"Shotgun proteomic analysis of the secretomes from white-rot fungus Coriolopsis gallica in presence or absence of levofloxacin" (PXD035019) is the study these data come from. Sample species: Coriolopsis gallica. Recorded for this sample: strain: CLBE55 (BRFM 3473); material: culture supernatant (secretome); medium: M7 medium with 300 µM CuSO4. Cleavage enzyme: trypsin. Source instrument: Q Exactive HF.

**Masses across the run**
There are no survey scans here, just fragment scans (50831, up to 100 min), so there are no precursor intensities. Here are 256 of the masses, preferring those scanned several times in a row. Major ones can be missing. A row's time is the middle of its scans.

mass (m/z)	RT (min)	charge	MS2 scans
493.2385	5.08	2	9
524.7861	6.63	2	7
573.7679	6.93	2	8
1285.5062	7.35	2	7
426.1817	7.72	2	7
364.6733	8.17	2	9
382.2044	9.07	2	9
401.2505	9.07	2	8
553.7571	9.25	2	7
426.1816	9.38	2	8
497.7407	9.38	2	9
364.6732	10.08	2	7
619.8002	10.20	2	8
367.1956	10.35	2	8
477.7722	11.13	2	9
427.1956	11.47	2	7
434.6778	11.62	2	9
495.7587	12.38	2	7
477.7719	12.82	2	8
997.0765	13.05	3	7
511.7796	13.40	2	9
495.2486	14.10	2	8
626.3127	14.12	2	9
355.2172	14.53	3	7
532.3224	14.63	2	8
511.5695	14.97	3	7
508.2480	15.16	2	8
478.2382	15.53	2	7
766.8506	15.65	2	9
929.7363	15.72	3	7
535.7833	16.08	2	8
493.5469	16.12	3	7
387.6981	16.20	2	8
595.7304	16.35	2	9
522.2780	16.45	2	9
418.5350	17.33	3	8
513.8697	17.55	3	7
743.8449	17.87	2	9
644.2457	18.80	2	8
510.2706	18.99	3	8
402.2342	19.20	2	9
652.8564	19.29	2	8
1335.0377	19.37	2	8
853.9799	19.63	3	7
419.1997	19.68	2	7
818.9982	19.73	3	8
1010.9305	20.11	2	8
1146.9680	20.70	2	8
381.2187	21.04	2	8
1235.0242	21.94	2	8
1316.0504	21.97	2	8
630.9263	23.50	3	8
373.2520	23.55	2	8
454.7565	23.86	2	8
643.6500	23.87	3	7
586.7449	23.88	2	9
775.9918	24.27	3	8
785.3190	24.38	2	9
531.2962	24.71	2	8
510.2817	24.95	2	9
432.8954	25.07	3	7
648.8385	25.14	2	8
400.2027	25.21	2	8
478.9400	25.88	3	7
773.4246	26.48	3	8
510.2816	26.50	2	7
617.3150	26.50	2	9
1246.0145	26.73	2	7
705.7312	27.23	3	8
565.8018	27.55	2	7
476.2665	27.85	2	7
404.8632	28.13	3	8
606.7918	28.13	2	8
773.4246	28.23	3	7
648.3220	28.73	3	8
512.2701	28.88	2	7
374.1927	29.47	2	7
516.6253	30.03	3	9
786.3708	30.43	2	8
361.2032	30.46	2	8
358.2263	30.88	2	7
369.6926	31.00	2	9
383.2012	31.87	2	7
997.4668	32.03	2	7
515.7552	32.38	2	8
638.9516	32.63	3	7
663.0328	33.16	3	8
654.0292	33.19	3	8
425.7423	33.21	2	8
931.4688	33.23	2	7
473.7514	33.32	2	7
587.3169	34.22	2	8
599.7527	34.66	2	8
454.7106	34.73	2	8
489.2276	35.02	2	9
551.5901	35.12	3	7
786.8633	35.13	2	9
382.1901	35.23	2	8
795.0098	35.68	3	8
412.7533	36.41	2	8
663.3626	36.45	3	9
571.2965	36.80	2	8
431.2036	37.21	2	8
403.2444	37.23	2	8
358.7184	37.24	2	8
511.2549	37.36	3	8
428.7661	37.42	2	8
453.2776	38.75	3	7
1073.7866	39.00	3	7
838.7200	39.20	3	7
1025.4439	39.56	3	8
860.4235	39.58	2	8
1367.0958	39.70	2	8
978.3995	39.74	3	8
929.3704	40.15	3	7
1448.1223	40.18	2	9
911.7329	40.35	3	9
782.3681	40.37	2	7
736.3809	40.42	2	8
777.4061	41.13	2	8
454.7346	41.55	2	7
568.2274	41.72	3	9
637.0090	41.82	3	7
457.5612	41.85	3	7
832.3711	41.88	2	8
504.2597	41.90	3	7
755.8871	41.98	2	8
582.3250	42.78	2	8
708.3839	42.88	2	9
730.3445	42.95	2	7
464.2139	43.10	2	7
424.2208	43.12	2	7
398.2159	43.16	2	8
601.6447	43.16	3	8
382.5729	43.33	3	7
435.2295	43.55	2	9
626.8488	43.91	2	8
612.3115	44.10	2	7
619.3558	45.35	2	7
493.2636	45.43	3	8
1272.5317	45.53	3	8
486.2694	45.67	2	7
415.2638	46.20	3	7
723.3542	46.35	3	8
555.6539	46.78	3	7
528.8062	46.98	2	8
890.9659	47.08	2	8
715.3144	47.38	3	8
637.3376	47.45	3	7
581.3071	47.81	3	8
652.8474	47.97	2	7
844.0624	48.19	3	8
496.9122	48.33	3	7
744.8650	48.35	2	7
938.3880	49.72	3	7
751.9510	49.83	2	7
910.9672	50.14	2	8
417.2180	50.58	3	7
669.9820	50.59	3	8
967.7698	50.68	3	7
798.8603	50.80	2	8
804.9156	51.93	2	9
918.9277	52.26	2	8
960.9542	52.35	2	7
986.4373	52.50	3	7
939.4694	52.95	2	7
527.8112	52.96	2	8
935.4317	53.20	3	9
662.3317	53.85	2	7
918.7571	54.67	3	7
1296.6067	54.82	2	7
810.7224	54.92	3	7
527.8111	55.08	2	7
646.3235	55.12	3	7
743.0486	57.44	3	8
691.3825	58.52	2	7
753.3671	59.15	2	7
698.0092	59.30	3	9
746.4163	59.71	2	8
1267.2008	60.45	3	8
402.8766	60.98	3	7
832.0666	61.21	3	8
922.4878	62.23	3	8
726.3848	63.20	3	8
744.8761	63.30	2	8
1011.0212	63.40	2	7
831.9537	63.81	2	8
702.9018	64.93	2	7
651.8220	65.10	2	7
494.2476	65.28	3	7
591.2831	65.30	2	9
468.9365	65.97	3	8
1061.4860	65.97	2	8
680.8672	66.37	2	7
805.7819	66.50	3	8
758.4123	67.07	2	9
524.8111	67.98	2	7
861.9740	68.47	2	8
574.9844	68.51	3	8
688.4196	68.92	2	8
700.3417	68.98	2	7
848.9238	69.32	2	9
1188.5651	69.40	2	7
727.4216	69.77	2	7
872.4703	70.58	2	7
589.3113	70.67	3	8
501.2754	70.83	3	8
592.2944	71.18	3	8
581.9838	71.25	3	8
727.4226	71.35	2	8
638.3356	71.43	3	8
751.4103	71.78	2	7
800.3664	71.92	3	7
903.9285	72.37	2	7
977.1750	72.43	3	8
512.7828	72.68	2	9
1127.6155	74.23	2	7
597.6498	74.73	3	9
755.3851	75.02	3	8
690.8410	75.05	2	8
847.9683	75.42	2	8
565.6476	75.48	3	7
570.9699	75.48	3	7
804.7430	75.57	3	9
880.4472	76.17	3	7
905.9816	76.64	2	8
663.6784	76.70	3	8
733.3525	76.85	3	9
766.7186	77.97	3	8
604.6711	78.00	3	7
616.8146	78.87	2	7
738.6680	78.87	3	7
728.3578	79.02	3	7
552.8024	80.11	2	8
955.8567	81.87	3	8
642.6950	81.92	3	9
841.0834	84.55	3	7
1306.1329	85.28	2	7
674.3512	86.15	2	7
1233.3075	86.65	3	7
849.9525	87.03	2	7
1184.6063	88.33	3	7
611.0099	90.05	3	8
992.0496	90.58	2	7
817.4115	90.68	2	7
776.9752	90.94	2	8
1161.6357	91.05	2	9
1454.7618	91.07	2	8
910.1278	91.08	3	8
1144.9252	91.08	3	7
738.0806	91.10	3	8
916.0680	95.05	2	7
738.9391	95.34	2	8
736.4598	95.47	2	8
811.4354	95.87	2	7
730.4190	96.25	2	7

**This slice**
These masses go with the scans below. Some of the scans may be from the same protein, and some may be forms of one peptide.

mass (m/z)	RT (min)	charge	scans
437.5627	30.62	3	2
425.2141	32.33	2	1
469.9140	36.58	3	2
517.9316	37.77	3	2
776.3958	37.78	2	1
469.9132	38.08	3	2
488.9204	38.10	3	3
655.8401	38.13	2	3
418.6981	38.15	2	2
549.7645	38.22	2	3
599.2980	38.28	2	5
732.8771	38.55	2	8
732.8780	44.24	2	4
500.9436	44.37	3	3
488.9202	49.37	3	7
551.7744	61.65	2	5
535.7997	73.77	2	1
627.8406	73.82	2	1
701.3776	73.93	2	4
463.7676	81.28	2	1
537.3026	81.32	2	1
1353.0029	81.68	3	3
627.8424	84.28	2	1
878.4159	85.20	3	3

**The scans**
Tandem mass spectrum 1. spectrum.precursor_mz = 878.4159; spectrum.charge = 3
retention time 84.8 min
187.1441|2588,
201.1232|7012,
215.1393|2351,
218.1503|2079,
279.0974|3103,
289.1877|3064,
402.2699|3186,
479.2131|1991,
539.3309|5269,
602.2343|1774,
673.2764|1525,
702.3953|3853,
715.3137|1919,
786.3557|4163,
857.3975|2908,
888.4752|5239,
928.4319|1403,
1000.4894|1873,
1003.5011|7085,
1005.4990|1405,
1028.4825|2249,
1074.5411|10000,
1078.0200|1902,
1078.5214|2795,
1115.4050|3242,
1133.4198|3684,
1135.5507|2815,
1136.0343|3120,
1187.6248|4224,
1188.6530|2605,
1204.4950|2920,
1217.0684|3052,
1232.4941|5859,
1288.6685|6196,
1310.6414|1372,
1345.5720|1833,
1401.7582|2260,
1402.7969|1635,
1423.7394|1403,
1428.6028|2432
Best match: SLYDVDDDSTVITLADWYHLAAK, carrying a sodium ion in place of a proton (+21.982 Da) at an undetermined site
Assignment confidence: probable, 90%
Source protein: laccase (lcc1, A0A1X9J0N4, Coriolopsis gallica)
Labelled peaks:
int(IT-CO)	187.14
b2	201.12
int(IT)	215.14
y2	218.15
int(YD)	279.10
y3	289.19
y4	402.27
b4	479.21
y5	539.33
int(DWYH)	602.23
y6	702.40
y7	888.48
y8	1003.50
y18 2+	1028.48
y9	1074.54
y19 2+	1078.02
y19 2+ isotope	1078.52
b10-H2O	1115.41
b10	1133.42
y10	1187.62
a11	1204.50
y21 2+	1217.07
b11	1232.49
y11	1288.67
b12	1345.57
y12	1401.76
b13-H2O	1428.60

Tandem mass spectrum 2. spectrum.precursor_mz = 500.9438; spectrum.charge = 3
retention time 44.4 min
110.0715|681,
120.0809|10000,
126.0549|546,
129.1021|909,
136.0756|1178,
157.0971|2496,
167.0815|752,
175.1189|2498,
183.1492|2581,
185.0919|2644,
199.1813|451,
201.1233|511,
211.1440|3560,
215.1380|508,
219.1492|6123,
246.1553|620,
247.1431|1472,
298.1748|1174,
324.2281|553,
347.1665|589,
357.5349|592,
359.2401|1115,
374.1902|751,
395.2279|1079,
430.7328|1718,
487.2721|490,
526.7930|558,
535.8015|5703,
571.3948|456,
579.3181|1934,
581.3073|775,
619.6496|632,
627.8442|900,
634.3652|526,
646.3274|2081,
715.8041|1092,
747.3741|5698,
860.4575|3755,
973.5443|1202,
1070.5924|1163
Best match: VFPSPLITGNKGDR
Assignment confidence: confident, 99%
Source protein: laccase (lcc1, A0A1X9J0N4, Coriolopsis gallica)
Labelled peaks:
Imm-F	120.08
int(PS-CO)	157.10
int(PS-H2O)	167.08
y1	175.12
int(PL-CO)	183.15
int(PS)	185.09
int(PL)	211.14
int(IT)	215.14
a2	219.15
b2	247.14
int(SPL)	298.17
int(PLI)	324.23
y3	347.17
y7 2+	374.19
int(PSPL)	395.23
y8 2+	430.73
y9 2+	487.27
y10-H2O 2+	526.79
y10 2+	535.80
y11 2+	579.32
y12 2+	627.84
y6	646.33
y7	747.37
y8	860.46
y9	973.54
y10	1070.59

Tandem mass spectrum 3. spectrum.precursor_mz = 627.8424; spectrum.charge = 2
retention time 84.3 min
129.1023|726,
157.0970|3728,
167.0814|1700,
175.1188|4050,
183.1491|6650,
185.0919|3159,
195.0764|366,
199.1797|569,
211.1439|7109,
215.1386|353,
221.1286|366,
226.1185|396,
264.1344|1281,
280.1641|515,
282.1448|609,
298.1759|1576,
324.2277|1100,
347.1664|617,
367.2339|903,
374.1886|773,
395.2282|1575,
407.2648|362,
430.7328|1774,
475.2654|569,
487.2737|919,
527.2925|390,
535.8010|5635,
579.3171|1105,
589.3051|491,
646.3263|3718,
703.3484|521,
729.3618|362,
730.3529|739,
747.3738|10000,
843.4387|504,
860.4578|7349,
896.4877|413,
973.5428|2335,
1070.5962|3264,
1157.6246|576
Against scan 2, this peptide measures about 246.14 Da lighter. Recurring here: scan 2's y7 2+, y8, y8 2+, y9, y9 2+, y10, y10 2+ and y11 2+.
Best match: PSPLITGNKGDR
Assignment confidence: confident, 99%
Source protein: laccase (lcc1, A0A1X9J0N4, Coriolopsis gallica)
Labelled peaks:
a2	157.10
b2-H2O	167.08
y1	175.12
int(PL-CO)	183.15
b2	185.09
int(PL)	211.14
int(IT)	215.14
b3-H2O	264.13
int(SPL-H2O)	280.16
b3	282.14
int(SPL)	298.18
int(PLI)	324.23
y3	347.17
a4	367.23
y7 2+	374.19
b4	395.23
y8 2+	430.73
y4	475.27
y9 2+	487.27
y10-NH3 2+	527.29
y10 2+	535.80
y11 2+	579.32
y5	589.31
y6	646.33
y7-H2O	729.36
y7-NH3	730.35
y7	747.37
y8-NH3	843.44
y8	860.46
y9	973.54
y10	1070.60
y11	1157.62

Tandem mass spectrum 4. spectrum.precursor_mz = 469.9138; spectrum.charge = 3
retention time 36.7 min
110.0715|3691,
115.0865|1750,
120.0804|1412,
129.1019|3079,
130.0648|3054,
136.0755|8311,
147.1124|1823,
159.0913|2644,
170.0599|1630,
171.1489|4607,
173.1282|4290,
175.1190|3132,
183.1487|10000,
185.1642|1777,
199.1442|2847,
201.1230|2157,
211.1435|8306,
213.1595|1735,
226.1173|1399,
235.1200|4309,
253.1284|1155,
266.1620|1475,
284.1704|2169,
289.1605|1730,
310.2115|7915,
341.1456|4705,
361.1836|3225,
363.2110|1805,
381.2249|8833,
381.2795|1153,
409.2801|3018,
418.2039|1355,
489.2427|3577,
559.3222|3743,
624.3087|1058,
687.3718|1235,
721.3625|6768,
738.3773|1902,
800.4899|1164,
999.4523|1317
Best match: PIVVYDPQDPHK
Assignment confidence: confident, 99%
Source protein: laccase (lcc1, A0A1X9J0N4, Coriolopsis gallica)
Labelled peaks:
Imm-H	110.07
y1-H2O	129.10
Imm-Y	136.08
y1	147.11
int(VV-CO)	171.15
a2	183.15
int(IV-CO)	185.16
int(VV)	199.14
b2	211.14
int(IV)	213.16
int(PQ)	226.12
int(PH)	235.12
y2-H2O	266.16
y2	284.17
b3	310.21
int(DPQ)	341.15
y6 2+	361.18
y3-H2O	363.21
y3	381.22
a4	381.28
b4	409.28
y5	624.31
b6	687.37
y6	721.36
y8	999.45

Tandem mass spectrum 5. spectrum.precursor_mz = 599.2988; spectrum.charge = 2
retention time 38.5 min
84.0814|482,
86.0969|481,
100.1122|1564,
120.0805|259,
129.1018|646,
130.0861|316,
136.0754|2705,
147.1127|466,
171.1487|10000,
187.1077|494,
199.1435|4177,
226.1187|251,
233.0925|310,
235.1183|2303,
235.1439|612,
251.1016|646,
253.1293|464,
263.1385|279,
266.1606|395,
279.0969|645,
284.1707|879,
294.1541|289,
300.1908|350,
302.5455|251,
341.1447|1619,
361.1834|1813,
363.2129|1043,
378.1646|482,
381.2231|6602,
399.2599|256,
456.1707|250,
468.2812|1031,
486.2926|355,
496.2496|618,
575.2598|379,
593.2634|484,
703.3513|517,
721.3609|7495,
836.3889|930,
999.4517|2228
Compared with scan 4, the neutral mass is about 210.14 Da lighter. Recurring here: that scan's y1, y2, y3, y6, y6 2+ and y8. Moved by the same mass: scan 4's b4 to 199.14 (b2 here).
Best match: VVYDPQDPHK
Assignment confidence: confident, 99%
Source protein: laccase (lcc1, A0A1X9J0N4, Coriolopsis gallica)
Labelled peaks:
Imm-K-NH3	84.08
y1-H2O	129.10
y1-NH3	130.09
Imm-Y	136.08
y1	147.11
a2	171.15
b2	199.14
int(PQ)	226.12
int(PH)	235.12
int(VY-CO)	235.14
int(YD-CO)	251.10
int(VY)	263.14
y2-H2O	266.16
int(YD)	279.10
y2	284.17
int(DPQ)	341.14
y6 2+	361.18
y3-H2O	363.21
int(VYD)	378.16
y3	381.22
int(DPQD)	456.17
y4	496.25
int(PQDPH)	575.26
y6-H2O	703.35
y6	721.36
y7	836.39
y8	999.45

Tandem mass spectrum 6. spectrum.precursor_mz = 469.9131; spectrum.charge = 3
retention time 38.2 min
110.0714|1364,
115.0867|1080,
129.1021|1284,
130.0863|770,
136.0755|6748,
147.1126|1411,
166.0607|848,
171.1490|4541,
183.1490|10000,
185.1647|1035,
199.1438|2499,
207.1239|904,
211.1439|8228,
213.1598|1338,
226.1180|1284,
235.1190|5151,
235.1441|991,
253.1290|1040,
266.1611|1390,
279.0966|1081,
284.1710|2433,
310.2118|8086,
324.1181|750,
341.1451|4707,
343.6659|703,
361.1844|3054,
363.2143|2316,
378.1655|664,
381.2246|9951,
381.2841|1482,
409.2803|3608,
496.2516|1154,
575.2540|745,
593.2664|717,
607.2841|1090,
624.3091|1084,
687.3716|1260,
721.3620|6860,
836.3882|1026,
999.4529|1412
Same precursor as scan 4. Shared peaks include scan 4's b6, y1, y2, y3, y5, y6, y6 2+ and y8.
Best match: PIVVYDPQDPHK
Assignment confidence: confident, 99%
Source protein: laccase (lcc1, A0A1X9J0N4, Coriolopsis gallica)
Labelled peaks:
Imm-H	110.07
y1-H2O	129.10
y1-NH3	130.09
Imm-Y	136.08
y1	147.11
int(VV-CO)	171.15
a2	183.15
int(IV-CO)	185.16
int(VV)	199.14
int(PH-CO)	207.12
b2	211.14
int(IV)	213.16
int(PQ)	226.12
int(PH)	235.12
y2-H2O	266.16
int(YD)	279.10
y2	284.17
b3	310.21
int(DPQ)	341.15
y6 2+	361.18
y3-H2O	363.21
int(VYD)	378.17
y3	381.22
a4	381.28
b4	409.28
y4	496.25
int(PQDPH)	575.25
y5-NH3	607.28
y5	624.31
b6	687.37
y6	721.36
y7	836.39
y8	999.45

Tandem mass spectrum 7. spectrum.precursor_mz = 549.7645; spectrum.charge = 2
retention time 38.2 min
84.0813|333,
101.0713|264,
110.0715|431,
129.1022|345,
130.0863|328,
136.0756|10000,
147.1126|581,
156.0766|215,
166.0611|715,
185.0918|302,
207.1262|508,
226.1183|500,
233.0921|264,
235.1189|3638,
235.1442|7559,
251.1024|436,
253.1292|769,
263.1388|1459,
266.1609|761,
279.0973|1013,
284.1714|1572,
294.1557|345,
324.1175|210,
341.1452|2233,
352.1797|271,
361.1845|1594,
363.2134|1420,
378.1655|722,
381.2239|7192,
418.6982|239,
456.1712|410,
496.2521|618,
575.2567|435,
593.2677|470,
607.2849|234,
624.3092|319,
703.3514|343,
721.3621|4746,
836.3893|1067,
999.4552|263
Compared with scan 5, the neutral mass is about 99.07 Da lighter. Shared peaks include scan 5's y1, y2, y3, y4, y6, y6 2+, y7 and y8.
Best match: VYDPQDPHK
Assignment confidence: confident, 99%
Source protein: laccase (lcc1, A0A1X9J0N4, Coriolopsis gallica)
Labelled peaks:
Imm-K-NH3	84.08
Imm-Q	101.07
Imm-H	110.07
y1-H2O	129.10
y1-NH3	130.09
Imm-Y	136.08
y1	147.11
int(PH-CO)	207.13
int(PQ)	226.12
int(PH)	235.12
a2	235.14
int(YD-CO)	251.10
b2	263.14
y2-H2O	266.16
int(YD)	279.10
y2	284.17
int(DPQ)	341.15
y6-H2O 2+	352.18
y6 2+	361.18
y3-H2O	363.21
b3	378.17
y3	381.22
y7 2+	418.70
int(DPQD)	456.17
y4	496.25
int(PQDPH)	575.26
y5-NH3	607.28
y5	624.31
y6-H2O	703.35
y6	721.36
y7	836.39
y8	999.46

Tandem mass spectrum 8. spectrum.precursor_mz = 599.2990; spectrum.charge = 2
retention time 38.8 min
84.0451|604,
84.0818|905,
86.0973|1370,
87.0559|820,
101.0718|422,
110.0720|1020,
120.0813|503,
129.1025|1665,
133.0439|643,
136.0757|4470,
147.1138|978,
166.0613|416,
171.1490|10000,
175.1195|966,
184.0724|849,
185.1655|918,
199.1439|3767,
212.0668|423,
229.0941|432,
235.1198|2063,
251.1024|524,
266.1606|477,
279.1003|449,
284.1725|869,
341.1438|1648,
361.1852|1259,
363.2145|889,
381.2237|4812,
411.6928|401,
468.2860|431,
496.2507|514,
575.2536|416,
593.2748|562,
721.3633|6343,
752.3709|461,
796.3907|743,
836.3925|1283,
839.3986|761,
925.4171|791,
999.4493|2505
The same precursor as scan 5 and at about the same time. Shared peaks include that scan's y1, y2, y3, y4, y6, y6 2+, y7 and y8.
Best match: VVYDPQDPHK
Assignment confidence: confident, 99%
Source protein: laccase (lcc1, A0A1X9J0N4, Coriolopsis gallica)
Labelled peaks:
Imm-Q-NH3	84.05
Imm-K-NH3	84.08
Imm-Q	101.07
Imm-H	110.07
y1-H2O	129.10
Imm-Y	136.08
y1	147.11
a2	171.15
b2	199.14
int(PH)	235.12
int(YD-CO)	251.10
y2-H2O	266.16
int(YD)	279.10
y2	284.17
int(DPQ)	341.14
y6 2+	361.19
y3-H2O	363.21
y3	381.22
y4	496.25
int(PQDPH)	575.25
y6	721.36
y7	836.39
y8	999.45

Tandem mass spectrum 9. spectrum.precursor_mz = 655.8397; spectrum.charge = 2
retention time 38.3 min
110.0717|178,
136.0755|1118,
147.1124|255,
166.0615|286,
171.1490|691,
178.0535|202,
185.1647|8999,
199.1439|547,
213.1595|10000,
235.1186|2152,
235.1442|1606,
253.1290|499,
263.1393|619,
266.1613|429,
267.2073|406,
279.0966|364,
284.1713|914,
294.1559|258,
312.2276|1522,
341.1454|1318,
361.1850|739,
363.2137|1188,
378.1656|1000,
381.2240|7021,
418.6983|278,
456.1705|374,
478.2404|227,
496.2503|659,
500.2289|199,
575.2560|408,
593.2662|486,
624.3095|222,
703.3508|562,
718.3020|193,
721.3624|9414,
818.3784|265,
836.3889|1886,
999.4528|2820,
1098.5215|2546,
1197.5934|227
Compared with scan 6, this peptide measures about 97.05 Da lighter. Shared peaks include that scan's y2, y3, y4, y5, y6, y6 2+, y7 and y8. Moved by the same mass: that scan's b3 to 213.16 (b2 here), b4 to 312.23 (b3 here).
Best match: IVVYDPQDPHK
Assignment confidence: confident, 99%
Source protein: laccase (lcc1, A0A1X9J0N4, Coriolopsis gallica)
Labelled peaks:
Imm-H	110.07
Imm-Y	136.08
y1	147.11
int(VV-CO)	171.15
a2	185.16
int(VV)	199.14
b2	213.16
int(PH)	235.12
int(VY-CO)	235.14
int(VY)	263.14
y2-H2O	266.16
int(YD)	279.10
y2	284.17
b3	312.23
int(DPQ)	341.15
y6 2+	361.19
y3-H2O	363.21
int(VYD)	378.17
y3	381.22
y7 2+	418.70
int(DPQD)	456.17
y4-H2O	478.24
y4	496.25
y8 2+	500.23
int(PQDPH)	575.26
y5	624.31
y6-H2O	703.35
y6	721.36
y7-H2O	818.38
y7	836.39
y8	999.45
y9	1098.52
y10	1197.59

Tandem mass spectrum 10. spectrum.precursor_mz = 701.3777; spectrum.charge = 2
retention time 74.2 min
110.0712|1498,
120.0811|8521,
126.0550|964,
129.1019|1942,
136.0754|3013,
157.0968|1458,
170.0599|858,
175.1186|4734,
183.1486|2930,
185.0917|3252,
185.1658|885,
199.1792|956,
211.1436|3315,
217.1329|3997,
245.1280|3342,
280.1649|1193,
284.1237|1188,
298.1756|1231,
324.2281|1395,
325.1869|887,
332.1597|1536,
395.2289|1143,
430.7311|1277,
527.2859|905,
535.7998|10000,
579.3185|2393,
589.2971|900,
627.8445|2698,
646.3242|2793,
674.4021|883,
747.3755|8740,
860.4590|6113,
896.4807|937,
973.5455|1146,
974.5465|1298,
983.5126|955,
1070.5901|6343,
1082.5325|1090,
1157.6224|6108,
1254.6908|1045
Compared with scan 2, the neutral mass is about 99.07 Da lighter. The peaks in common include that scan's y7, y8, y8 2+, y9, y10, y10 2+, y11 2+ and y12 2+.
Best match: FPSPLITGNKGDR
Assignment confidence: confident, 99%
Source protein: laccase (lcc1, A0A1X9J0N4, Coriolopsis gallica)
Labelled peaks:
Imm-F	120.08
int(PS-CO)	157.10
y1	175.12
int(PL-CO)	183.15
int(PS)	185.09
int(PL)	211.14
a2	217.13
b2	245.13
int(SPL-H2O)	280.16
int(SPL)	298.18
int(PLI)	324.23
b3	332.16
int(PSPL)	395.23
y8 2+	430.73
y10-NH3 2+	527.29
y10 2+	535.80
y11 2+	579.32
y5	589.30
y12 2+	627.84
y6	646.32
y7	747.38
y8	860.46
y9	973.55
y9 isotope	974.55
y10	1070.59
y11	1157.62
y12	1254.69

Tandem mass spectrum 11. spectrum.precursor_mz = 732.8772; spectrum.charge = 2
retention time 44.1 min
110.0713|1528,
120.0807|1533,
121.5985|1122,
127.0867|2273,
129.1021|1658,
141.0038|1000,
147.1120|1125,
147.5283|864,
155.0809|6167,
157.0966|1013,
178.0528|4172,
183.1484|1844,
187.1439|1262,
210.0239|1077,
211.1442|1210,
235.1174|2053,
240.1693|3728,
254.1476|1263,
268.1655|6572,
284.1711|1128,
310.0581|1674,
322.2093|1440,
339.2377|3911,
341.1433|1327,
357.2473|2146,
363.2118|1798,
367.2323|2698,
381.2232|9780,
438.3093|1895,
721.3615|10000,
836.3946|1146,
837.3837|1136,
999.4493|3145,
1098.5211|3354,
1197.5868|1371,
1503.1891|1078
Relative to scan 4, the neutral mass is about 57.02 Da heavier. The peaks in common include that scan's y1, y2, y3, y6 and y8. Moved by the same mass: that scan's b2 to 268.17 (b3 here), b3 to 367.23 (b4 here).
Best match: GPIVVYDPQDPHK
Assignment confidence: confident, 99%
Source protein: laccase (lcc1, A0A1X9J0N4, Coriolopsis gallica)
Labelled peaks:
Imm-H	110.07
a2	127.09
y1-H2O	129.10
y1	147.11
b2	155.08
int(PI-CO)	183.15
int(PI)	211.14
int(PH)	235.12
a3	240.17
b3	268.17
y2	284.17
a4	339.24
int(DPQ)	341.14
y3-H2O	363.21
b4	367.23
y3	381.22
y6	721.36
y7	836.39
y7 isotope	837.38
y8	999.45
y9	1098.52
y10	1197.59

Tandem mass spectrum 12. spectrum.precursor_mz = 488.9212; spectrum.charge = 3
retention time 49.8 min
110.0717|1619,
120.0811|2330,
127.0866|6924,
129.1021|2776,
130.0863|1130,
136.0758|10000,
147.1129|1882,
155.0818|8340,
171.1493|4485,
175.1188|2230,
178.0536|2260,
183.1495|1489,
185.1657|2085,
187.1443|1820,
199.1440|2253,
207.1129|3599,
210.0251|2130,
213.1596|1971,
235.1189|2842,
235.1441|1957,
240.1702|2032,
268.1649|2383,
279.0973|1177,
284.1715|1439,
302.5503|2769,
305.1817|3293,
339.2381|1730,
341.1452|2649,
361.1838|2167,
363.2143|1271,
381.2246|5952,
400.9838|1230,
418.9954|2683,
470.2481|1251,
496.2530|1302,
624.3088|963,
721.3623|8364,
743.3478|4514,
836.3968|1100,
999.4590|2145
The same neutral mass as scan 11, at another charge, but 6 min later. Shared peaks include scan 11's b2, b3, y1, y2, y3, y6, y7 and y8.
Best match: GPIVVYDPQDPHK
Assignment confidence: confident, 99%
Source protein: laccase (lcc1, A0A1X9J0N4, Coriolopsis gallica)
Labelled peaks:
Imm-H	110.07
a2	127.09
y1-H2O	129.10
y1-NH3	130.09
Imm-Y	136.08
y1	147.11
b2	155.08
int(VV-CO)	171.15
int(IV-CO)	185.17
int(VV)	199.14
int(IV)	213.16
int(PH)	235.12
a3	240.17
b3	268.16
int(YD)	279.10
y2	284.17
int(DPQ)	341.15
y6 2+	361.18
y3-H2O	363.21
y3	381.22
y4	496.25
y5	624.31
y6	721.36
y7	836.40
y8	999.46

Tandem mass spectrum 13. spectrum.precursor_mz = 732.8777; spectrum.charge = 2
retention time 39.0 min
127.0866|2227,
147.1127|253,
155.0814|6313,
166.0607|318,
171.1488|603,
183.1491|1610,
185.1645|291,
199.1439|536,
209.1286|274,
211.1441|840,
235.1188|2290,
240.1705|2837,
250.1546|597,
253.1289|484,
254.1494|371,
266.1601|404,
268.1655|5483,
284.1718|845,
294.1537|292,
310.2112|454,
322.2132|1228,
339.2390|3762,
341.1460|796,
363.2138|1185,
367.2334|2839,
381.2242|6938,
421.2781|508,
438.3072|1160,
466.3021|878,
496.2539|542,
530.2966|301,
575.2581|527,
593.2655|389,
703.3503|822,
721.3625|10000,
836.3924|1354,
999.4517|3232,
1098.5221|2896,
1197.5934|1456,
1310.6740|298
The same neutral mass as scan 12, at another charge, but 11 min earlier. The peaks in common include scan 12's b3, y1, y2, y3, y4, y6, y7 and y8.
Best match: GPIVVYDPQDPHK
Assignment confidence: confident, 99%
Source protein: laccase (lcc1, A0A1X9J0N4, Coriolopsis gallica)
Labelled peaks:
a2	127.09
y1	147.11
b2	155.08
int(VV-CO)	171.15
int(PI-CO)	183.15
int(VV)	199.14
int(PI)	211.14
int(PH)	235.12
a3	240.17
b3-H2O	250.15
y2-H2O	266.16
b3	268.17
y2	284.17
int(PIV)	310.21
a4	339.24
int(DPQ)	341.15
y3-H2O	363.21
b4	367.23
y3	381.22
a5	438.31
b5	466.30
y4	496.25
int(PQDPH)	575.26
y6-H2O	703.35
y6	721.36
y7	836.39
y8	999.45
y9	1098.52
y10	1197.59
y11	1310.67

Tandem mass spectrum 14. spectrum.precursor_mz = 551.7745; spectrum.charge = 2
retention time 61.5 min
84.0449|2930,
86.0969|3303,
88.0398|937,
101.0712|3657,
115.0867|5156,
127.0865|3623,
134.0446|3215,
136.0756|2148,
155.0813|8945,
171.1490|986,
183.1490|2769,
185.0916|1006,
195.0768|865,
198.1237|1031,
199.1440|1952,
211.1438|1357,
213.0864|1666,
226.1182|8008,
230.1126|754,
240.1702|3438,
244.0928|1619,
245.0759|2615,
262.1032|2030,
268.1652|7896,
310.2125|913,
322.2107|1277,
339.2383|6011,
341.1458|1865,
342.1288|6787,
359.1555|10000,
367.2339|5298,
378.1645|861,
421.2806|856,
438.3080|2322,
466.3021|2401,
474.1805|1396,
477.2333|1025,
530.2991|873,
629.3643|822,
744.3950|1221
Compared with scan 11, this peptide measures about 362.21 Da lighter. Recurring here: scan 11's b2, b3 and b4. Shifted by that mass: that scan's y6 to 359.16 (y3 here), y7 to 474.18 (y4 here).
Best match: GPIVVYDPQD
Assignment confidence: confident, 99%
Source protein: laccase (lcc1, A0A1X9J0N4, Coriolopsis gallica)
Labelled peaks:
Imm-Q-NH3	84.04
Imm-L/I	86.10
Imm-D	88.04
Imm-Q	101.07
a2	127.09
y1	134.04
Imm-Y	136.08
b2	155.08
int(VV-CO)	171.15
int(PI-CO)	183.15
int(DP-CO)	185.09
int(PQ-CO)	198.12
int(VV)	199.14
int(PI)	211.14
int(DP)	213.09
int(PQ)	226.12
a3	240.17
y2-H2O	244.09
y2-NH3	245.08
y2	262.10
b3	268.17
int(PIV)	310.21
a4	339.24
y3-H2O	341.15
y3-NH3	342.13
y3	359.16
b4	367.23
int(VYD)	378.16
a5	438.31
b5	466.30
y4	474.18
int(VVYD)	477.23
b6	629.36
b7	744.40

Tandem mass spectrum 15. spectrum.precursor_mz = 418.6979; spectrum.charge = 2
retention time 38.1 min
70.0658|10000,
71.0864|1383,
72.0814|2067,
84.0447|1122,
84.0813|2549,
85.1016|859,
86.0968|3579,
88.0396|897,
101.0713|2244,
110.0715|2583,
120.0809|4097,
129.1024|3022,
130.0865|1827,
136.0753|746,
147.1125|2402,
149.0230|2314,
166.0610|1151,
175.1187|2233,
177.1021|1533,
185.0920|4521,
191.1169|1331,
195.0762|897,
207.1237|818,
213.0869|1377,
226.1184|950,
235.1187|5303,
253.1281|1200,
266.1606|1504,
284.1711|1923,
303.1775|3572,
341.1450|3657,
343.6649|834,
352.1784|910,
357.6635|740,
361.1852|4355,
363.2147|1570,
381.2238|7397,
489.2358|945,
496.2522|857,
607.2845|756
Compared with scan 7, this peptide measures about 262.13 Da lighter. Recurring here: that scan's y1, y2, y3, y4 and y6 2+.
Best match: DPQDPHK
Assignment confidence: confident, 99%
Source protein: laccase (lcc1, A0A1X9J0N4, Coriolopsis gallica)
Labelled peaks:
Imm-P	70.07
Imm-Q-NH3	84.04
Imm-K-NH3	84.08
a1	88.04
Imm-Q	101.07
Imm-H	110.07
y1-H2O	129.10
y1-NH3	130.09
y1	147.11
a2	185.09
b2-H2O	195.08
int(PH-CO)	207.12
b2	213.09
int(PQ)	226.12
int(PH)	235.12
y2-H2O	266.16
y2	284.17
b3	341.15
y6-H2O 2+	352.18
y6 2+	361.19
y3-H2O	363.21
y3	381.22
y4	496.25
y5-NH3	607.28

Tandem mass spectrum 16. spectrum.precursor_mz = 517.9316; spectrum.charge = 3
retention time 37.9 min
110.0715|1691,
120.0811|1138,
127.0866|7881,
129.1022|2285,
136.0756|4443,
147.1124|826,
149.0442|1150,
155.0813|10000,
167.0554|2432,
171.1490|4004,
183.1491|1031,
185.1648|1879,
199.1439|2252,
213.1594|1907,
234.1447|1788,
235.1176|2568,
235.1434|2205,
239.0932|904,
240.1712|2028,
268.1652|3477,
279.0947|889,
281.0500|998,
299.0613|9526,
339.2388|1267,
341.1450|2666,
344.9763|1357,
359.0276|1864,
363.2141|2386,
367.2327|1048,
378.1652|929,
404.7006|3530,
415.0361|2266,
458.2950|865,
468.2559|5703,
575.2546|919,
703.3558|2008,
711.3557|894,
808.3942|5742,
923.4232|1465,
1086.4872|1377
Compared with scan 12, this peptide measures about 87.03 Da heavier. Recurring here: that scan's b2 and b3. Moved by the same mass, divided by the ion's charge: that scan's y1 to 234.14 (y2 here), y3 to 468.26 (y4 here), y6 to 808.39 (y7 here), y6 2+ to 404.70 (y7 2+ here), y7 to 923.42 (y8 here).
Best match: GPIVVYDPQDPHKS
Assignment confidence: confident, 99%
Source protein: laccase (lcc1, A0A1X9J0N4, Coriolopsis gallica)
Labelled peaks:
Imm-H	110.07
a2	127.09
Imm-Y	136.08
b2	155.08
int(VV-CO)	171.15
int(IV-CO)	185.16
int(VV)	199.14
int(IV)	213.16
y2	234.14
int(PH)	235.12
a3	240.17
b3	268.17
int(YD)	279.09
a4	339.24
int(DPQ)	341.15
int(PHK)	363.21
b4	367.23
int(VYD)	378.17
y7 2+	404.70
y4	468.26
int(PQDPH)	575.25
int(PQDPHK)	703.36
y7	808.39
y8	923.42
y9	1086.49

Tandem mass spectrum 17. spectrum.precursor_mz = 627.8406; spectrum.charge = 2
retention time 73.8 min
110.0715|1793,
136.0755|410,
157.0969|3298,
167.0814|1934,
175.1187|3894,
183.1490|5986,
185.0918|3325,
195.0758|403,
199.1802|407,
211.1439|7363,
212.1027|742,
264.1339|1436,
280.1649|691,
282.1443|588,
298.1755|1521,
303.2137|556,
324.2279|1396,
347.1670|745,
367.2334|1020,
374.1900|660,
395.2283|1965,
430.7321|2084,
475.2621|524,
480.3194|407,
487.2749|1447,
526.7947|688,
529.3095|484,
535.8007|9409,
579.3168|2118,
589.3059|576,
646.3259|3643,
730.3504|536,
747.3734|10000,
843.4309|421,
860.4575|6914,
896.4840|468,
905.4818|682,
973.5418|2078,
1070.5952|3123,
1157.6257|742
The same precursor as scan 3, but 10 min earlier. Shared peaks include scan 3's y8, y8 2+, y9, y9 2+, y10, y10 2+, y11 and y11 2+.
Best match: PSPLITGNKGDR
Assignment confidence: probable, 90%
Source protein: laccase (lcc1, A0A1X9J0N4, Coriolopsis gallica)
Labelled peaks:
a2	157.10
b2-H2O	167.08
y1	175.12
int(PL-CO)	183.15
b2	185.09
int(PL)	211.14
b3-H2O	264.13
int(SPL-H2O)	280.16
b3	282.14
int(SPL)	298.18
int(PLI)	324.23
y3	347.17
a4	367.23
y7 2+	374.19
b4	395.23
y8 2+	430.73
y4	475.26
y9 2+	487.27
y10-H2O 2+	526.79
y10 2+	535.80
y11 2+	579.32
y5	589.31
y6	646.33
y7-NH3	730.35
y7	747.37
y8-NH3	843.43
y8	860.46
y9	973.54
y10	1070.60
y11	1157.63

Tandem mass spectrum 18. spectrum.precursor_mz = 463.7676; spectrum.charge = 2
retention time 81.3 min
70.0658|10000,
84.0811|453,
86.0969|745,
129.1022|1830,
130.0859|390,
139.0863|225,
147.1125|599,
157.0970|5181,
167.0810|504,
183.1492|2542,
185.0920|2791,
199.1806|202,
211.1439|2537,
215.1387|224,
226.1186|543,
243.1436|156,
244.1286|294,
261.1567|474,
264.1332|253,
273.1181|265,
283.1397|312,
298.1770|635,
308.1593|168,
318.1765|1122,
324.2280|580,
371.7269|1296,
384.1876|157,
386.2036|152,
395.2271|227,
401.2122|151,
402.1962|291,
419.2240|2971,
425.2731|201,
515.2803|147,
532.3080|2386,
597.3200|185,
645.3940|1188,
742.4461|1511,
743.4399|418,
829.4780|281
Against scan 17, the neutral mass is about 328.15 Da lighter. Shared peaks include that scan's b2 and b4. Moved by the same mass: scan 17's y4 to 147.11 (y1 here), y5 to 261.16 (y2 here), y6 to 318.18 (y3 here), y7 to 419.22 (y4 here), y8 to 532.31 (y5 here).
Best match: PSPLITGNK
Assignment confidence: confident, 99%
Source protein: laccase (lcc1, A0A1X9J0N4, Coriolopsis gallica)
Labelled peaks:
Imm-P	70.07
Imm-K-NH3	84.08
Imm-L/I	86.10
y1-H2O	129.10
y1-NH3	130.09
y1	147.11
a2	157.10
b2-H2O	167.08
int(PL-CO)	183.15
b2	185.09
int(PL)	211.14
int(IT)	215.14
y2-H2O	243.14
y2-NH3	244.13
y2	261.16
b3-H2O	264.13
int(TGN)	273.12
int(SPL)	298.18
y3	318.18
int(PLI)	324.23
y7 2+	371.73
int(ITGN)	386.20
b4	395.23
y4-H2O	401.21
y4-NH3	402.20
y4	419.22
int(PLIT)	425.27
y5-NH3	515.28
y5	532.31
y6	645.39
y7	742.45
y7 isotope	743.44
y8	829.48

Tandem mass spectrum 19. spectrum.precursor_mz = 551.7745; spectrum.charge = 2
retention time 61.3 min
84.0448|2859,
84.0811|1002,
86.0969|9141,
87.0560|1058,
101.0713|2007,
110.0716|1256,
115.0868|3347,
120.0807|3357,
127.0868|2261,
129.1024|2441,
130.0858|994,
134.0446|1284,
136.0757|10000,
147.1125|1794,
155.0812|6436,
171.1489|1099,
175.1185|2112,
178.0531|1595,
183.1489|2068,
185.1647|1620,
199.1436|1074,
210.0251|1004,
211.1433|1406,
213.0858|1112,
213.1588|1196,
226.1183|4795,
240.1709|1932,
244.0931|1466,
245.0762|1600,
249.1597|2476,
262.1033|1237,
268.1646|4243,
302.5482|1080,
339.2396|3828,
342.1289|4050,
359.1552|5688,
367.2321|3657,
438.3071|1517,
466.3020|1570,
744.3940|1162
Same precursor as scan 14 and at about the same time. Recurring here: that scan's b2, b3, b4, b5, b7, y1, y2 and y3.
Best match: GPIVVYDPQD
Assignment confidence: confident, 99%
Source protein: laccase (lcc1, A0A1X9J0N4, Coriolopsis gallica)
Labelled peaks:
Imm-Q-NH3	84.04
Imm-L/I	86.10
Imm-Q	101.07
a2	127.09
y1	134.04
Imm-Y	136.08
b2	155.08
int(VV-CO)	171.15
int(PI-CO)	183.15
int(IV-CO)	185.16
int(VV)	199.14
int(PI)	211.14
int(DP)	213.09
int(IV)	213.16
int(PQ)	226.12
a3	240.17
y2-H2O	244.09
y2-NH3	245.08
y2	262.10
b3	268.16
a4	339.24
y3-NH3	342.13
y3	359.16
b4	367.23
a5	438.31
b5	466.30
b7	744.39

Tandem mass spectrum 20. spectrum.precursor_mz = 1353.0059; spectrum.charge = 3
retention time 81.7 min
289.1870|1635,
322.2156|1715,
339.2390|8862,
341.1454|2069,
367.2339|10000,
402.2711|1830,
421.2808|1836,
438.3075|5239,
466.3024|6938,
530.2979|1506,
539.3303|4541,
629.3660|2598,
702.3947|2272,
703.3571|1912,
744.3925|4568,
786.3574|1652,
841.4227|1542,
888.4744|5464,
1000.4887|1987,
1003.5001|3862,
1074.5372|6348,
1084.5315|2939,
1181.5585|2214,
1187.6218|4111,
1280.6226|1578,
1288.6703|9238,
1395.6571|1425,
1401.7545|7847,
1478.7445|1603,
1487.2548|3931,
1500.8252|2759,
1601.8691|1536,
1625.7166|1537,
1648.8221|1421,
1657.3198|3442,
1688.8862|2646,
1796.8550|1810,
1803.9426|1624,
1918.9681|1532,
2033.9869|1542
Against scan 14, the neutral mass is about 2954.46 Da heavier. Recurring here: that scan's b4, b5, b6 and b7.
Best match: GPIVVYDPQDPHKSLYDVDDDSTVITLADWYHLAAK
Assignment confidence: confident, 99%
Source protein: laccase (lcc1, A0A1X9J0N4, Coriolopsis gallica)
Labelled peaks:
y3	289.19
a4	339.24
int(DPQ)	341.15
b4	367.23
y4	402.27
a5	438.31
b5	466.30
y5	539.33
b6	629.37
y6	702.39
int(PQDPHK)	703.36
b7	744.39
y7	888.47
y8	1003.50
y9	1074.54
b10	1084.53
y10	1187.62
y11	1288.67
y12	1401.75
y13	1500.83
y14	1601.87
y29 2+	1657.32
y16	1803.94
y17	1918.97
y18	2033.99

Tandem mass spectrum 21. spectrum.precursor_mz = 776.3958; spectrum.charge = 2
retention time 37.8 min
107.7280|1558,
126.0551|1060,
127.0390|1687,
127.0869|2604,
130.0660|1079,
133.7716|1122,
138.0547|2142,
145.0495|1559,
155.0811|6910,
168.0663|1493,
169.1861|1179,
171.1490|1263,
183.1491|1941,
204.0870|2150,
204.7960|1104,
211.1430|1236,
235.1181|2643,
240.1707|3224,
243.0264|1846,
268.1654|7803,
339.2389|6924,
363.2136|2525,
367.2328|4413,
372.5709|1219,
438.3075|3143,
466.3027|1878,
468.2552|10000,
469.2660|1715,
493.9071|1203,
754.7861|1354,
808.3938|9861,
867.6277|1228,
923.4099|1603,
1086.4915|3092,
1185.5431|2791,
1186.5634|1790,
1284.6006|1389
The same neutral mass as scan 16, in a different charge state and at about the same time. Recurring here: scan 16's b2, b3, b4, y4, y7, y8 and y9.
Best match: GPIVVYDPQDPHKS
Assignment confidence: confident, 99%
Source protein: laccase (lcc1, A0A1X9J0N4, Coriolopsis gallica)
Labelled peaks:
a2	127.09
b2	155.08
int(PI-CO)	183.15
int(PI)	211.14
int(PH)	235.12
a3	240.17
b3	268.17
a4	339.24
int(PHK)	363.21
b4	367.23
a5	438.31
b5	466.30
y4	468.26
y4 isotope	469.27
y7	808.39
y8	923.41
y9	1086.49
y10	1185.54
y10 isotope	1186.56
y11	1284.60

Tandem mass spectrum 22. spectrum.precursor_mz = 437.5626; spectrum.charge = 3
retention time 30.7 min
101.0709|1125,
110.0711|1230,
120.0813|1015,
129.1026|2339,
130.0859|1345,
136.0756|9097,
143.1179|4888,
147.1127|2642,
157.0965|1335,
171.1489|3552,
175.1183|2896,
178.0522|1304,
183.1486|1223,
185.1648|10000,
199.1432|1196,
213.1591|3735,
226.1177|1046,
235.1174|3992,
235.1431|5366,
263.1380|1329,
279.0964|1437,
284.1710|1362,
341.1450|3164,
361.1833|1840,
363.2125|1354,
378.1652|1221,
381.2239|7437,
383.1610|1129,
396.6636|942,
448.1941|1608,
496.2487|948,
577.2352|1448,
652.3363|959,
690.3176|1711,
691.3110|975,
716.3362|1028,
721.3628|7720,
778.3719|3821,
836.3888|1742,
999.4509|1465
The same neutral mass as scan 9, in a different charge state, but 8 min earlier. The peaks in common include that scan's y1, y2, y3, y4, y6, y6 2+, y7 and y8.
Best match: IVVYDPQDPHK
Assignment confidence: confident, 99%
Source protein: laccase (lcc1, A0A1X9J0N4, Coriolopsis gallica)
Labelled peaks:
Imm-Q	101.07
Imm-H	110.07
y1-H2O	129.10
y1-NH3	130.09
Imm-Y	136.08
y1	147.11
int(VV-CO)	171.15
a2	185.16
int(VV)	199.14
b2	213.16
int(PQ)	226.12
int(PH)	235.12
int(VY-CO)	235.14
int(VY)	263.14
int(YD)	279.10
y2	284.17
int(DPQ)	341.15
y6 2+	361.18
y3-H2O	363.21
int(VYD)	378.17
y3	381.22
y4	496.25
y6	721.36
y7	836.39
y8	999.45

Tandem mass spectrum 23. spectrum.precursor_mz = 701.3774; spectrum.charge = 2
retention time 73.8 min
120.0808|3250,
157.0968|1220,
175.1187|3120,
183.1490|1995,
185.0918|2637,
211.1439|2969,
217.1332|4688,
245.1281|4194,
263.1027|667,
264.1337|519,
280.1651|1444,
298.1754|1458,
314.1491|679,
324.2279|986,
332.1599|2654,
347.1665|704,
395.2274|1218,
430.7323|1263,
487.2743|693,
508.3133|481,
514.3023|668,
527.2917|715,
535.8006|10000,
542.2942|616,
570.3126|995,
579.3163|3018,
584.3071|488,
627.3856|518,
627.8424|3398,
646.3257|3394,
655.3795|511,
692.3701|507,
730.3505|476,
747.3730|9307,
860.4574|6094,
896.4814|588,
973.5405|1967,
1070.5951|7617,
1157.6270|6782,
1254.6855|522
The same precursor as scan 10 and at about the same time. Shared peaks include that scan's y8 2+, y9, y10, y10 2+, y11, y11 2+, y12 and y12 2+.
Best match: FPSPLITGNKGDR
Assignment confidence: confident, 99%
Source protein: laccase (lcc1, A0A1X9J0N4, Coriolopsis gallica)
Labelled peaks:
Imm-F	120.08
int(PS-CO)	157.10
y1	175.12
int(PL-CO)	183.15
int(PS)	185.09
int(PL)	211.14
a2	217.13
b2	245.13
int(SPL-H2O)	280.17
int(SPL)	298.18
b3-H2O	314.15
int(PLI)	324.23
b3	332.16
y3	347.17
int(PSPL)	395.23
y8 2+	430.73
y9 2+	487.27
int(PSPLI)	508.31
a5	514.30
y10-NH3 2+	527.29
y10 2+	535.80
b5	542.29
y11-H2O 2+	570.31
y11 2+	579.32
a6	627.39
y12 2+	627.84
y6	646.33
b6	655.38
prec-H2O 2+	692.37
y7-NH3	730.35
y7	747.37
y8	860.46
y9	973.54
y10	1070.60
y11	1157.63
y12	1254.69

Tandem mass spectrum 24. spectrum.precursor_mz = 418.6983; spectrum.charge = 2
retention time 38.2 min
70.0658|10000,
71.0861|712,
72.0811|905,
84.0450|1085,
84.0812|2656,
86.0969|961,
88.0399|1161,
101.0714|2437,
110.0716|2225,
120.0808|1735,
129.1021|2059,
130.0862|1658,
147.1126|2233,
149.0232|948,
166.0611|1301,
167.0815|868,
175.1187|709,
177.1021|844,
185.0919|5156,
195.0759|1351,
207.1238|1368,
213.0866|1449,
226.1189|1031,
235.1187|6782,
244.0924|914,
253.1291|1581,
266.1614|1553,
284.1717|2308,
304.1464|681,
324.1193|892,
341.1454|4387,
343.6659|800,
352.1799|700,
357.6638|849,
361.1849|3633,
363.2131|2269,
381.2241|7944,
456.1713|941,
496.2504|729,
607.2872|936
Same precursor as scan 15 and at about the same time. Shared peaks include that scan's b2, b3, y1, y2, y3, y4 and y6 2+.
Best match: DPQDPHK
Assignment confidence: confident, 99%
Source protein: laccase (lcc1, A0A1X9J0N4, Coriolopsis gallica)
Labelled peaks:
Imm-P	70.07
Imm-Q-NH3	84.05
Imm-K-NH3	84.08
a1	88.04
Imm-Q	101.07
Imm-H	110.07
y1-H2O	129.10
y1-NH3	130.09
y1	147.11
a2	185.09
b2-H2O	195.08
int(PH-CO)	207.12
b2	213.09
int(PQ)	226.12
int(PH)	235.12
int(QD)	244.09
y2-H2O	266.16
y2	284.17
y5-NH3 2+	304.15
b3-NH3	324.12
b3	341.15
y6-H2O 2+	352.18
y6 2+	361.18
y3-H2O	363.21
y3	381.22
b4	456.17
y4	496.25
y5-NH3	607.29

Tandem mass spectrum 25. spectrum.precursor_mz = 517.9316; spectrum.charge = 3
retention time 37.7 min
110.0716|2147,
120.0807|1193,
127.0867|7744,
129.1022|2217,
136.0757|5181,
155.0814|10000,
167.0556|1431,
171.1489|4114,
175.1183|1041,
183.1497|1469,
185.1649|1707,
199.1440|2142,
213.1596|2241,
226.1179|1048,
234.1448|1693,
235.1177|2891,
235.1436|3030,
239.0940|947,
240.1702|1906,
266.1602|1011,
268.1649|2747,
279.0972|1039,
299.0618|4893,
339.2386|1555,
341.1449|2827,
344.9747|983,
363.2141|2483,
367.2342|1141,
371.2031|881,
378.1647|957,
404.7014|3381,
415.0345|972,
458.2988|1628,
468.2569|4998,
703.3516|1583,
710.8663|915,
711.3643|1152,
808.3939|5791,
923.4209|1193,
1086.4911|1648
The same precursor as scan 16 and at about the same time. Recurring here: scan 16's b3, b4, y2, y4, y7, y7 2+, y8 and y9.
Best match: GPIVVYDPQDPHKS
Assignment confidence: confident, 99%
Source protein: laccase (lcc1, A0A1X9J0N4, Coriolopsis gallica)
Labelled peaks:
Imm-H	110.07
a2	127.09
Imm-Y	136.08
b2	155.08
int(VV-CO)	171.15
int(IV-CO)	185.16
int(VV)	199.14
int(IV)	213.16
y4-NH3 2+	226.12
y2	234.14
int(PH)	235.12
a3	240.17
int(HK)	266.16
b3	268.16
int(YD)	279.10
a4	339.24
int(DPQ)	341.14
int(PHK)	363.21
b4	367.23
y3	371.20
int(VYD)	378.16
y7 2+	404.70
y4	468.26
int(PQDPHK)	703.35
y7	808.39
y8	923.42
y9	1086.49

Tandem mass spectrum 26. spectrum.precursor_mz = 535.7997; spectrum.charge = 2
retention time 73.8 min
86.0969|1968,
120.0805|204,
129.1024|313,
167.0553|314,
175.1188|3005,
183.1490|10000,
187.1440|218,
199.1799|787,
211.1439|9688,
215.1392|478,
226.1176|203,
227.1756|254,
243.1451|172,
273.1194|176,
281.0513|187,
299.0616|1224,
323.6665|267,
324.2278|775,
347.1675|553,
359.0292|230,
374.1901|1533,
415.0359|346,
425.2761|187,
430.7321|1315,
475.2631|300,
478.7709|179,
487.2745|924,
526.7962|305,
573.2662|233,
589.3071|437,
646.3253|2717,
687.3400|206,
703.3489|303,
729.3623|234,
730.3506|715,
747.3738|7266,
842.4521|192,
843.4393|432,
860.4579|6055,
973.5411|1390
Against scan 17, the neutral mass is about 184.08 Da lighter. Recurring here: that scan's y5, y6, y7, y7 2+, y8, y8 2+, y9 and y9 2+. Moved by the same mass: that scan's b4 to 211.14 (b2 here).
Best match: PLITGNKGDR
Assignment confidence: confident, 99%
Source protein: laccase (lcc1, A0A1X9J0N4, Coriolopsis gallica)
Labelled peaks:
Imm-L/I	86.10
y1	175.12
a2	183.15
int(IT-CO)	187.14
int(LI-CO)	199.18
b2	211.14
int(IT)	215.14
int(LI)	227.18
int(NK)	243.15
y2-NH3	273.12
y6 2+	323.67
b3	324.23
y3	347.17
y7 2+	374.19
b4	425.28
y8 2+	430.73
y4	475.26
y9 2+	487.27
prec-H2O 2+	526.80
y5	589.31
y6	646.33
y7-H2O	729.36
y7-NH3	730.35
y7	747.37
y8-H2O	842.45
y8-NH3	843.44
y8	860.46
y9	973.54

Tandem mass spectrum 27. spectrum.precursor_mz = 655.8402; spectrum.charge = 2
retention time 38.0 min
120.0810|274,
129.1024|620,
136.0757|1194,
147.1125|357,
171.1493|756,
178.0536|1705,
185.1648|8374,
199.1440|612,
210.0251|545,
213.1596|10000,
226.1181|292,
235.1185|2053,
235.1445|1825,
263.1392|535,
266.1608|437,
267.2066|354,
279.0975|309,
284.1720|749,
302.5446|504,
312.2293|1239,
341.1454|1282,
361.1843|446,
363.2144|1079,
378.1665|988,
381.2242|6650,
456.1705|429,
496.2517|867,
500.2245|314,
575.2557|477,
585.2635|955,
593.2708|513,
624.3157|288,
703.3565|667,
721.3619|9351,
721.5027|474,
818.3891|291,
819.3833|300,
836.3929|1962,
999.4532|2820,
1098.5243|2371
The same neutral mass as scan 22, at another charge, but 7 min later. Recurring here: that scan's y1, y2, y3, y4, y6, y6 2+, y7 and y8.
Best match: IVVYDPQDPHK
Assignment confidence: confident, 99%
Source protein: laccase (lcc1, A0A1X9J0N4, Coriolopsis gallica)
Labelled peaks:
y1-H2O	129.10
Imm-Y	136.08
y1	147.11
int(VV-CO)	171.15
a2	185.16
int(VV)	199.14
b2	213.16
int(PQ)	226.12
int(PH)	235.12
int(VY-CO)	235.14
int(VY)	263.14
y2-H2O	266.16
int(YD)	279.10
y2	284.17
b3	312.23
int(DPQ)	341.15
y6 2+	361.18
y3-H2O	363.21
int(VYD)	378.17
y3	381.22
int(DPQD)	456.17
y4	496.25
y8 2+	500.22
int(PQDPH)	575.26
y5	624.32
y6-H2O	703.36
y6	721.36
y7-H2O	818.39
y7-H2O isotope	819.38
y7	836.39
y8	999.45
y9	1098.52

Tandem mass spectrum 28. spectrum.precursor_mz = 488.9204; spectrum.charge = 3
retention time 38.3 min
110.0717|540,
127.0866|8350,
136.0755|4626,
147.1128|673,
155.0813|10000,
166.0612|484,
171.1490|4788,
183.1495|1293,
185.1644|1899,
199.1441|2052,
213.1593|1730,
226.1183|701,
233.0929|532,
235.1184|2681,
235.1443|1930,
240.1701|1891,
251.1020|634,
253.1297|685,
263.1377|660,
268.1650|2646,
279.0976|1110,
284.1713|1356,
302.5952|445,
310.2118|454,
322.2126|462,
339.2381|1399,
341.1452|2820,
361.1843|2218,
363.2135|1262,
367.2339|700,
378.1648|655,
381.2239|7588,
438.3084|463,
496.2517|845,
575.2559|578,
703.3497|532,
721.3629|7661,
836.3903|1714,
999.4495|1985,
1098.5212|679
The same neutral mass as scan 11, at another charge, but 6 min earlier. Shared peaks include scan 11's b4, y1, y2, y3, y6, y7, y8 and y9.
Best match: GPIVVYDPQDPHK
Assignment confidence: confident, 99%
Source protein: laccase (lcc1, A0A1X9J0N4, Coriolopsis gallica)
Labelled peaks:
Imm-H	110.07
a2	127.09
Imm-Y	136.08
y1	147.11
b2	155.08
int(VV-CO)	171.15
int(IV-CO)	185.16
int(VV)	199.14
int(IV)	213.16
int(PQ)	226.12
int(PH)	235.12
int(VY-CO)	235.14
a3	240.17
int(YD-CO)	251.10
int(VY)	263.14
b3	268.17
int(YD)	279.10
y2	284.17
int(PIV)	310.21
a4	339.24
int(DPQ)	341.15
y6 2+	361.18
y3-H2O	363.21
b4	367.23
int(VYD)	378.16
y3	381.22
y4	496.25
int(PQDPH)	575.26
y6-H2O	703.35
y6	721.36
y7	836.39
y8	999.45
y9	1098.52

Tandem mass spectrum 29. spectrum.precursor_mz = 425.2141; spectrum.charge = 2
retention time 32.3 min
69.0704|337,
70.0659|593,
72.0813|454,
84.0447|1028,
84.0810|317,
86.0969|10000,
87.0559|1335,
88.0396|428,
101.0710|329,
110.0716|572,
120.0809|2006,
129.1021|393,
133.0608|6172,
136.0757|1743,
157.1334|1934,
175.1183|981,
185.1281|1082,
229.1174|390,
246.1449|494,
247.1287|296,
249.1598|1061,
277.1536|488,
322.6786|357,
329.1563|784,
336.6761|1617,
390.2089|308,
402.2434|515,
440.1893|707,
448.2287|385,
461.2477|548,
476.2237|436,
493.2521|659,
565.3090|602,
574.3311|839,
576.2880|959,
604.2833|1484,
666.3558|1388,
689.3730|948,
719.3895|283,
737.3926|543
Best match: GDRFQLN
Assignment confidence: confident, 99%
Source protein: laccase (lcc1, A0A1X9J0N4, Coriolopsis gallica)
Labelled peaks:
Imm-Q-NH3	84.04
Imm-L/I	86.10
Imm-N	87.06
Imm-D	88.04
Imm-Q	101.07
Imm-F	120.08
y1	133.06
y2-NH3	229.12
y2	246.14
b3	329.16
a4	448.23
b4	476.22
a5	576.29
b5	604.28

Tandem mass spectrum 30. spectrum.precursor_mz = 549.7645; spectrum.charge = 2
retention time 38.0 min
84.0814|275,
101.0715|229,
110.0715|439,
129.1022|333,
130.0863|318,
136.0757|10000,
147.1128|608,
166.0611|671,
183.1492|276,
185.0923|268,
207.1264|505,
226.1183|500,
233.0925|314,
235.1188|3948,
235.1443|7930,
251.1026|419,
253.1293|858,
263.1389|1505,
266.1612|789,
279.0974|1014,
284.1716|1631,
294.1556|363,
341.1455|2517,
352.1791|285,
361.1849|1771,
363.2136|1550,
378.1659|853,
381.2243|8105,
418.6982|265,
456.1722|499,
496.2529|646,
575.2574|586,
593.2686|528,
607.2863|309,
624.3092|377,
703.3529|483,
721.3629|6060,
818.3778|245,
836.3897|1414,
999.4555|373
The same precursor as scan 7 and at about the same time. Recurring here: scan 7's y3, y4, y5, y6, y6 2+, y7, y7 2+ and y8.
Best match: VYDPQDPHK
Assignment confidence: confident, 99%
Source protein: laccase (lcc1, A0A1X9J0N4, Coriolopsis gallica)
Labelled peaks:
Imm-K-NH3	84.08
Imm-Q	101.07
Imm-H	110.07
y1-H2O	129.10
y1-NH3	130.09
Imm-Y	136.08
y1	147.11
int(PH-CO)	207.13
int(PQ)	226.12
int(PH)	235.12
a2	235.14
int(YD-CO)	251.10
b2	263.14
y2-H2O	266.16
int(YD)	279.10
y2	284.17
int(DPQ)	341.15
y6-H2O 2+	352.18
y6 2+	361.18
y3-H2O	363.21
b3	378.17
y3	381.22
y7 2+	418.70
int(DPQD)	456.17
y4	496.25
int(PQDPH)	575.26
y5-NH3	607.29
y5	624.31
y6-H2O	703.35
y6	721.36
y7-H2O	818.38
y7	836.39
y8	999.46

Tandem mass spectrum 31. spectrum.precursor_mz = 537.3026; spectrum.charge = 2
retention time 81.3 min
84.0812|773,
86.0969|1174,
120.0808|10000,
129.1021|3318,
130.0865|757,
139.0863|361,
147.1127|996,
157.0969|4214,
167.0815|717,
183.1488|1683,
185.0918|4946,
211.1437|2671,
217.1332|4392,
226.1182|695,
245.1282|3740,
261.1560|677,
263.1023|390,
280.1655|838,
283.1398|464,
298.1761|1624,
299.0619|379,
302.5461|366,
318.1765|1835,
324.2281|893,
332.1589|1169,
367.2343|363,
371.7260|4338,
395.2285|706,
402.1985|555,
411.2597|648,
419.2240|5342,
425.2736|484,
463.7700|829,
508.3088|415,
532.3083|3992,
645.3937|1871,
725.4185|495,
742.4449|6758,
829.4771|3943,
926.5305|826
Against scan 18, this peptide measures about 147.07 Da heavier. Recurring here: that scan's y2, y3, y4, y5, y6, y7, y7 2+ and y8. Shifted by that mass: scan 18's b2 to 332.16 (b3 here).
Best match: FPSPLITGNK
Assignment confidence: confident, 99%
Source protein: laccase (lcc1, A0A1X9J0N4, Coriolopsis gallica)
Labelled peaks:
Imm-K-NH3	84.08
Imm-L/I	86.10
Imm-F	120.08
y1-H2O	129.10
y1-NH3	130.09
y1	147.11
int(PS-CO)	157.10
int(PS-H2O)	167.08
int(PL-CO)	183.15
int(PS)	185.09
int(PL)	211.14
a2	217.13
b2	245.13
y2	261.16
int(SPL-H2O)	280.17
int(SPL)	298.18
y3	318.18
int(PLI)	324.23
b3	332.16
y7 2+	371.73
int(PSPL)	395.23
y4-NH3	402.20
int(SPLI)	411.26
y4	419.22
int(PLIT)	425.27
y9 2+	463.77
int(PSPLI)	508.31
y5	532.31
y6	645.39
y7-NH3	725.42
y7	742.44
y8	829.48
y9	926.53

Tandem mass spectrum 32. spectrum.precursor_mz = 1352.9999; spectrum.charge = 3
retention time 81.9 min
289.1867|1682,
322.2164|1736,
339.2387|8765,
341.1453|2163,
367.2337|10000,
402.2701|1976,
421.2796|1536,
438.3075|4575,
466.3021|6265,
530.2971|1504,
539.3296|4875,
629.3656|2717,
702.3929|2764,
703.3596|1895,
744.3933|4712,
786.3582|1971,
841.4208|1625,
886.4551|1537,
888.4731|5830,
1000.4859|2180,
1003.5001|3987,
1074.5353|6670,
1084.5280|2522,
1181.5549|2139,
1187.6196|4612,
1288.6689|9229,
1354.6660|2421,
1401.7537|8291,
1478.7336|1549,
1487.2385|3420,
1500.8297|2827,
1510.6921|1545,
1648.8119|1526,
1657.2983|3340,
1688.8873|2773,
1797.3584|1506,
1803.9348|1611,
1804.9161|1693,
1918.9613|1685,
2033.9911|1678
Same precursor as scan 20 and at about the same time. Shared peaks include scan 20's y10, y11, y12, y13, y16, y17, y18 and y29 2+.
Best match: GPIVVYDPQDPHKSLYDVDDDSTVITLADWYHLAAK
Assignment confidence: confident, 99%
Source protein: laccase (lcc1, A0A1X9J0N4, Coriolopsis gallica)
Labelled peaks:
y3	289.19
a4	339.24
int(DPQ)	341.15
b4	367.23
y4	402.27
a5	438.31
b5	466.30
y5	539.33
b6	629.37
y6	702.39
int(PQDPHK)	703.36
b7	744.39
y7	888.47
y8	1003.50
y9	1074.54
b10	1084.53
y10	1187.62
y11	1288.67
y12	1401.75
y26-NH3 2+	1478.73
y26 2+	1487.24
y13	1500.83
y29 2+	1657.30
y15	1688.89
y16	1803.93
y16 isotope	1804.92
y17	1918.96
y18	2033.99

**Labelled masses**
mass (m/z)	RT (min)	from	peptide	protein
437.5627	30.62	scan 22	IVVYDPQDPHK	lcc1
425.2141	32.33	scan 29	GDRFQLN	lcc1
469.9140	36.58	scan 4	PIVVYDPQDPHK	lcc1
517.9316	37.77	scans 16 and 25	GPIVVYDPQDPHKS	lcc1
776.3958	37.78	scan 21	GPIVVYDPQDPHKS	lcc1
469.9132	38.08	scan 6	PIVVYDPQDPHK	lcc1
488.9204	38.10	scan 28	GPIVVYDPQDPHK	lcc1
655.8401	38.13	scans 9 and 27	IVVYDPQDPHK	lcc1
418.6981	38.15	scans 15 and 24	DPQDPHK	lcc1
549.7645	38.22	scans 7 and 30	VYDPQDPHK	lcc1
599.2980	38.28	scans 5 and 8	VVYDPQDPHK	lcc1
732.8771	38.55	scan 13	GPIVVYDPQDPHK	lcc1
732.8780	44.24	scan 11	GPIVVYDPQDPHK	lcc1
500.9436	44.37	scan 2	VFPSPLITGNKGDR	lcc1
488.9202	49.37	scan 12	GPIVVYDPQDPHK	lcc1
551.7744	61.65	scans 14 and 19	GPIVVYDPQD	lcc1
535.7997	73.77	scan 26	PLITGNKGDR	lcc1
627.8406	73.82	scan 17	PSPLITGNKGDR	lcc1
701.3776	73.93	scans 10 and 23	FPSPLITGNKGDR	lcc1
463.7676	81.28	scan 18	PSPLITGNK	lcc1
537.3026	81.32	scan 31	FPSPLITGNK	lcc1
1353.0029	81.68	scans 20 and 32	GPIVVYDPQDPHKSLYDVDDDSTVITLADWYHLAAK	lcc1
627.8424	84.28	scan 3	PSPLITGNKGDR	lcc1
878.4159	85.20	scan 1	SLYDVDDDSTVITLADWYHLAAK + a sodium ion in place of a proton (+21.982 Da) (site open)	lcc1

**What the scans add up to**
- Scans 1, 2, 3, 4, 5, 6, 7, 8, 9, 10, 11, 12, 13, 14, 15, 16, 17, 18, 19, 20, 21, 22, 23, 24, 25, 26, 27, 28, 29, 30, 31 and 32: 17 peptides of laccase (lcc1, A0A1X9J0N4, Coriolopsis gallica). These scans cover residues 51-68 and 143-178 of its 517 residues.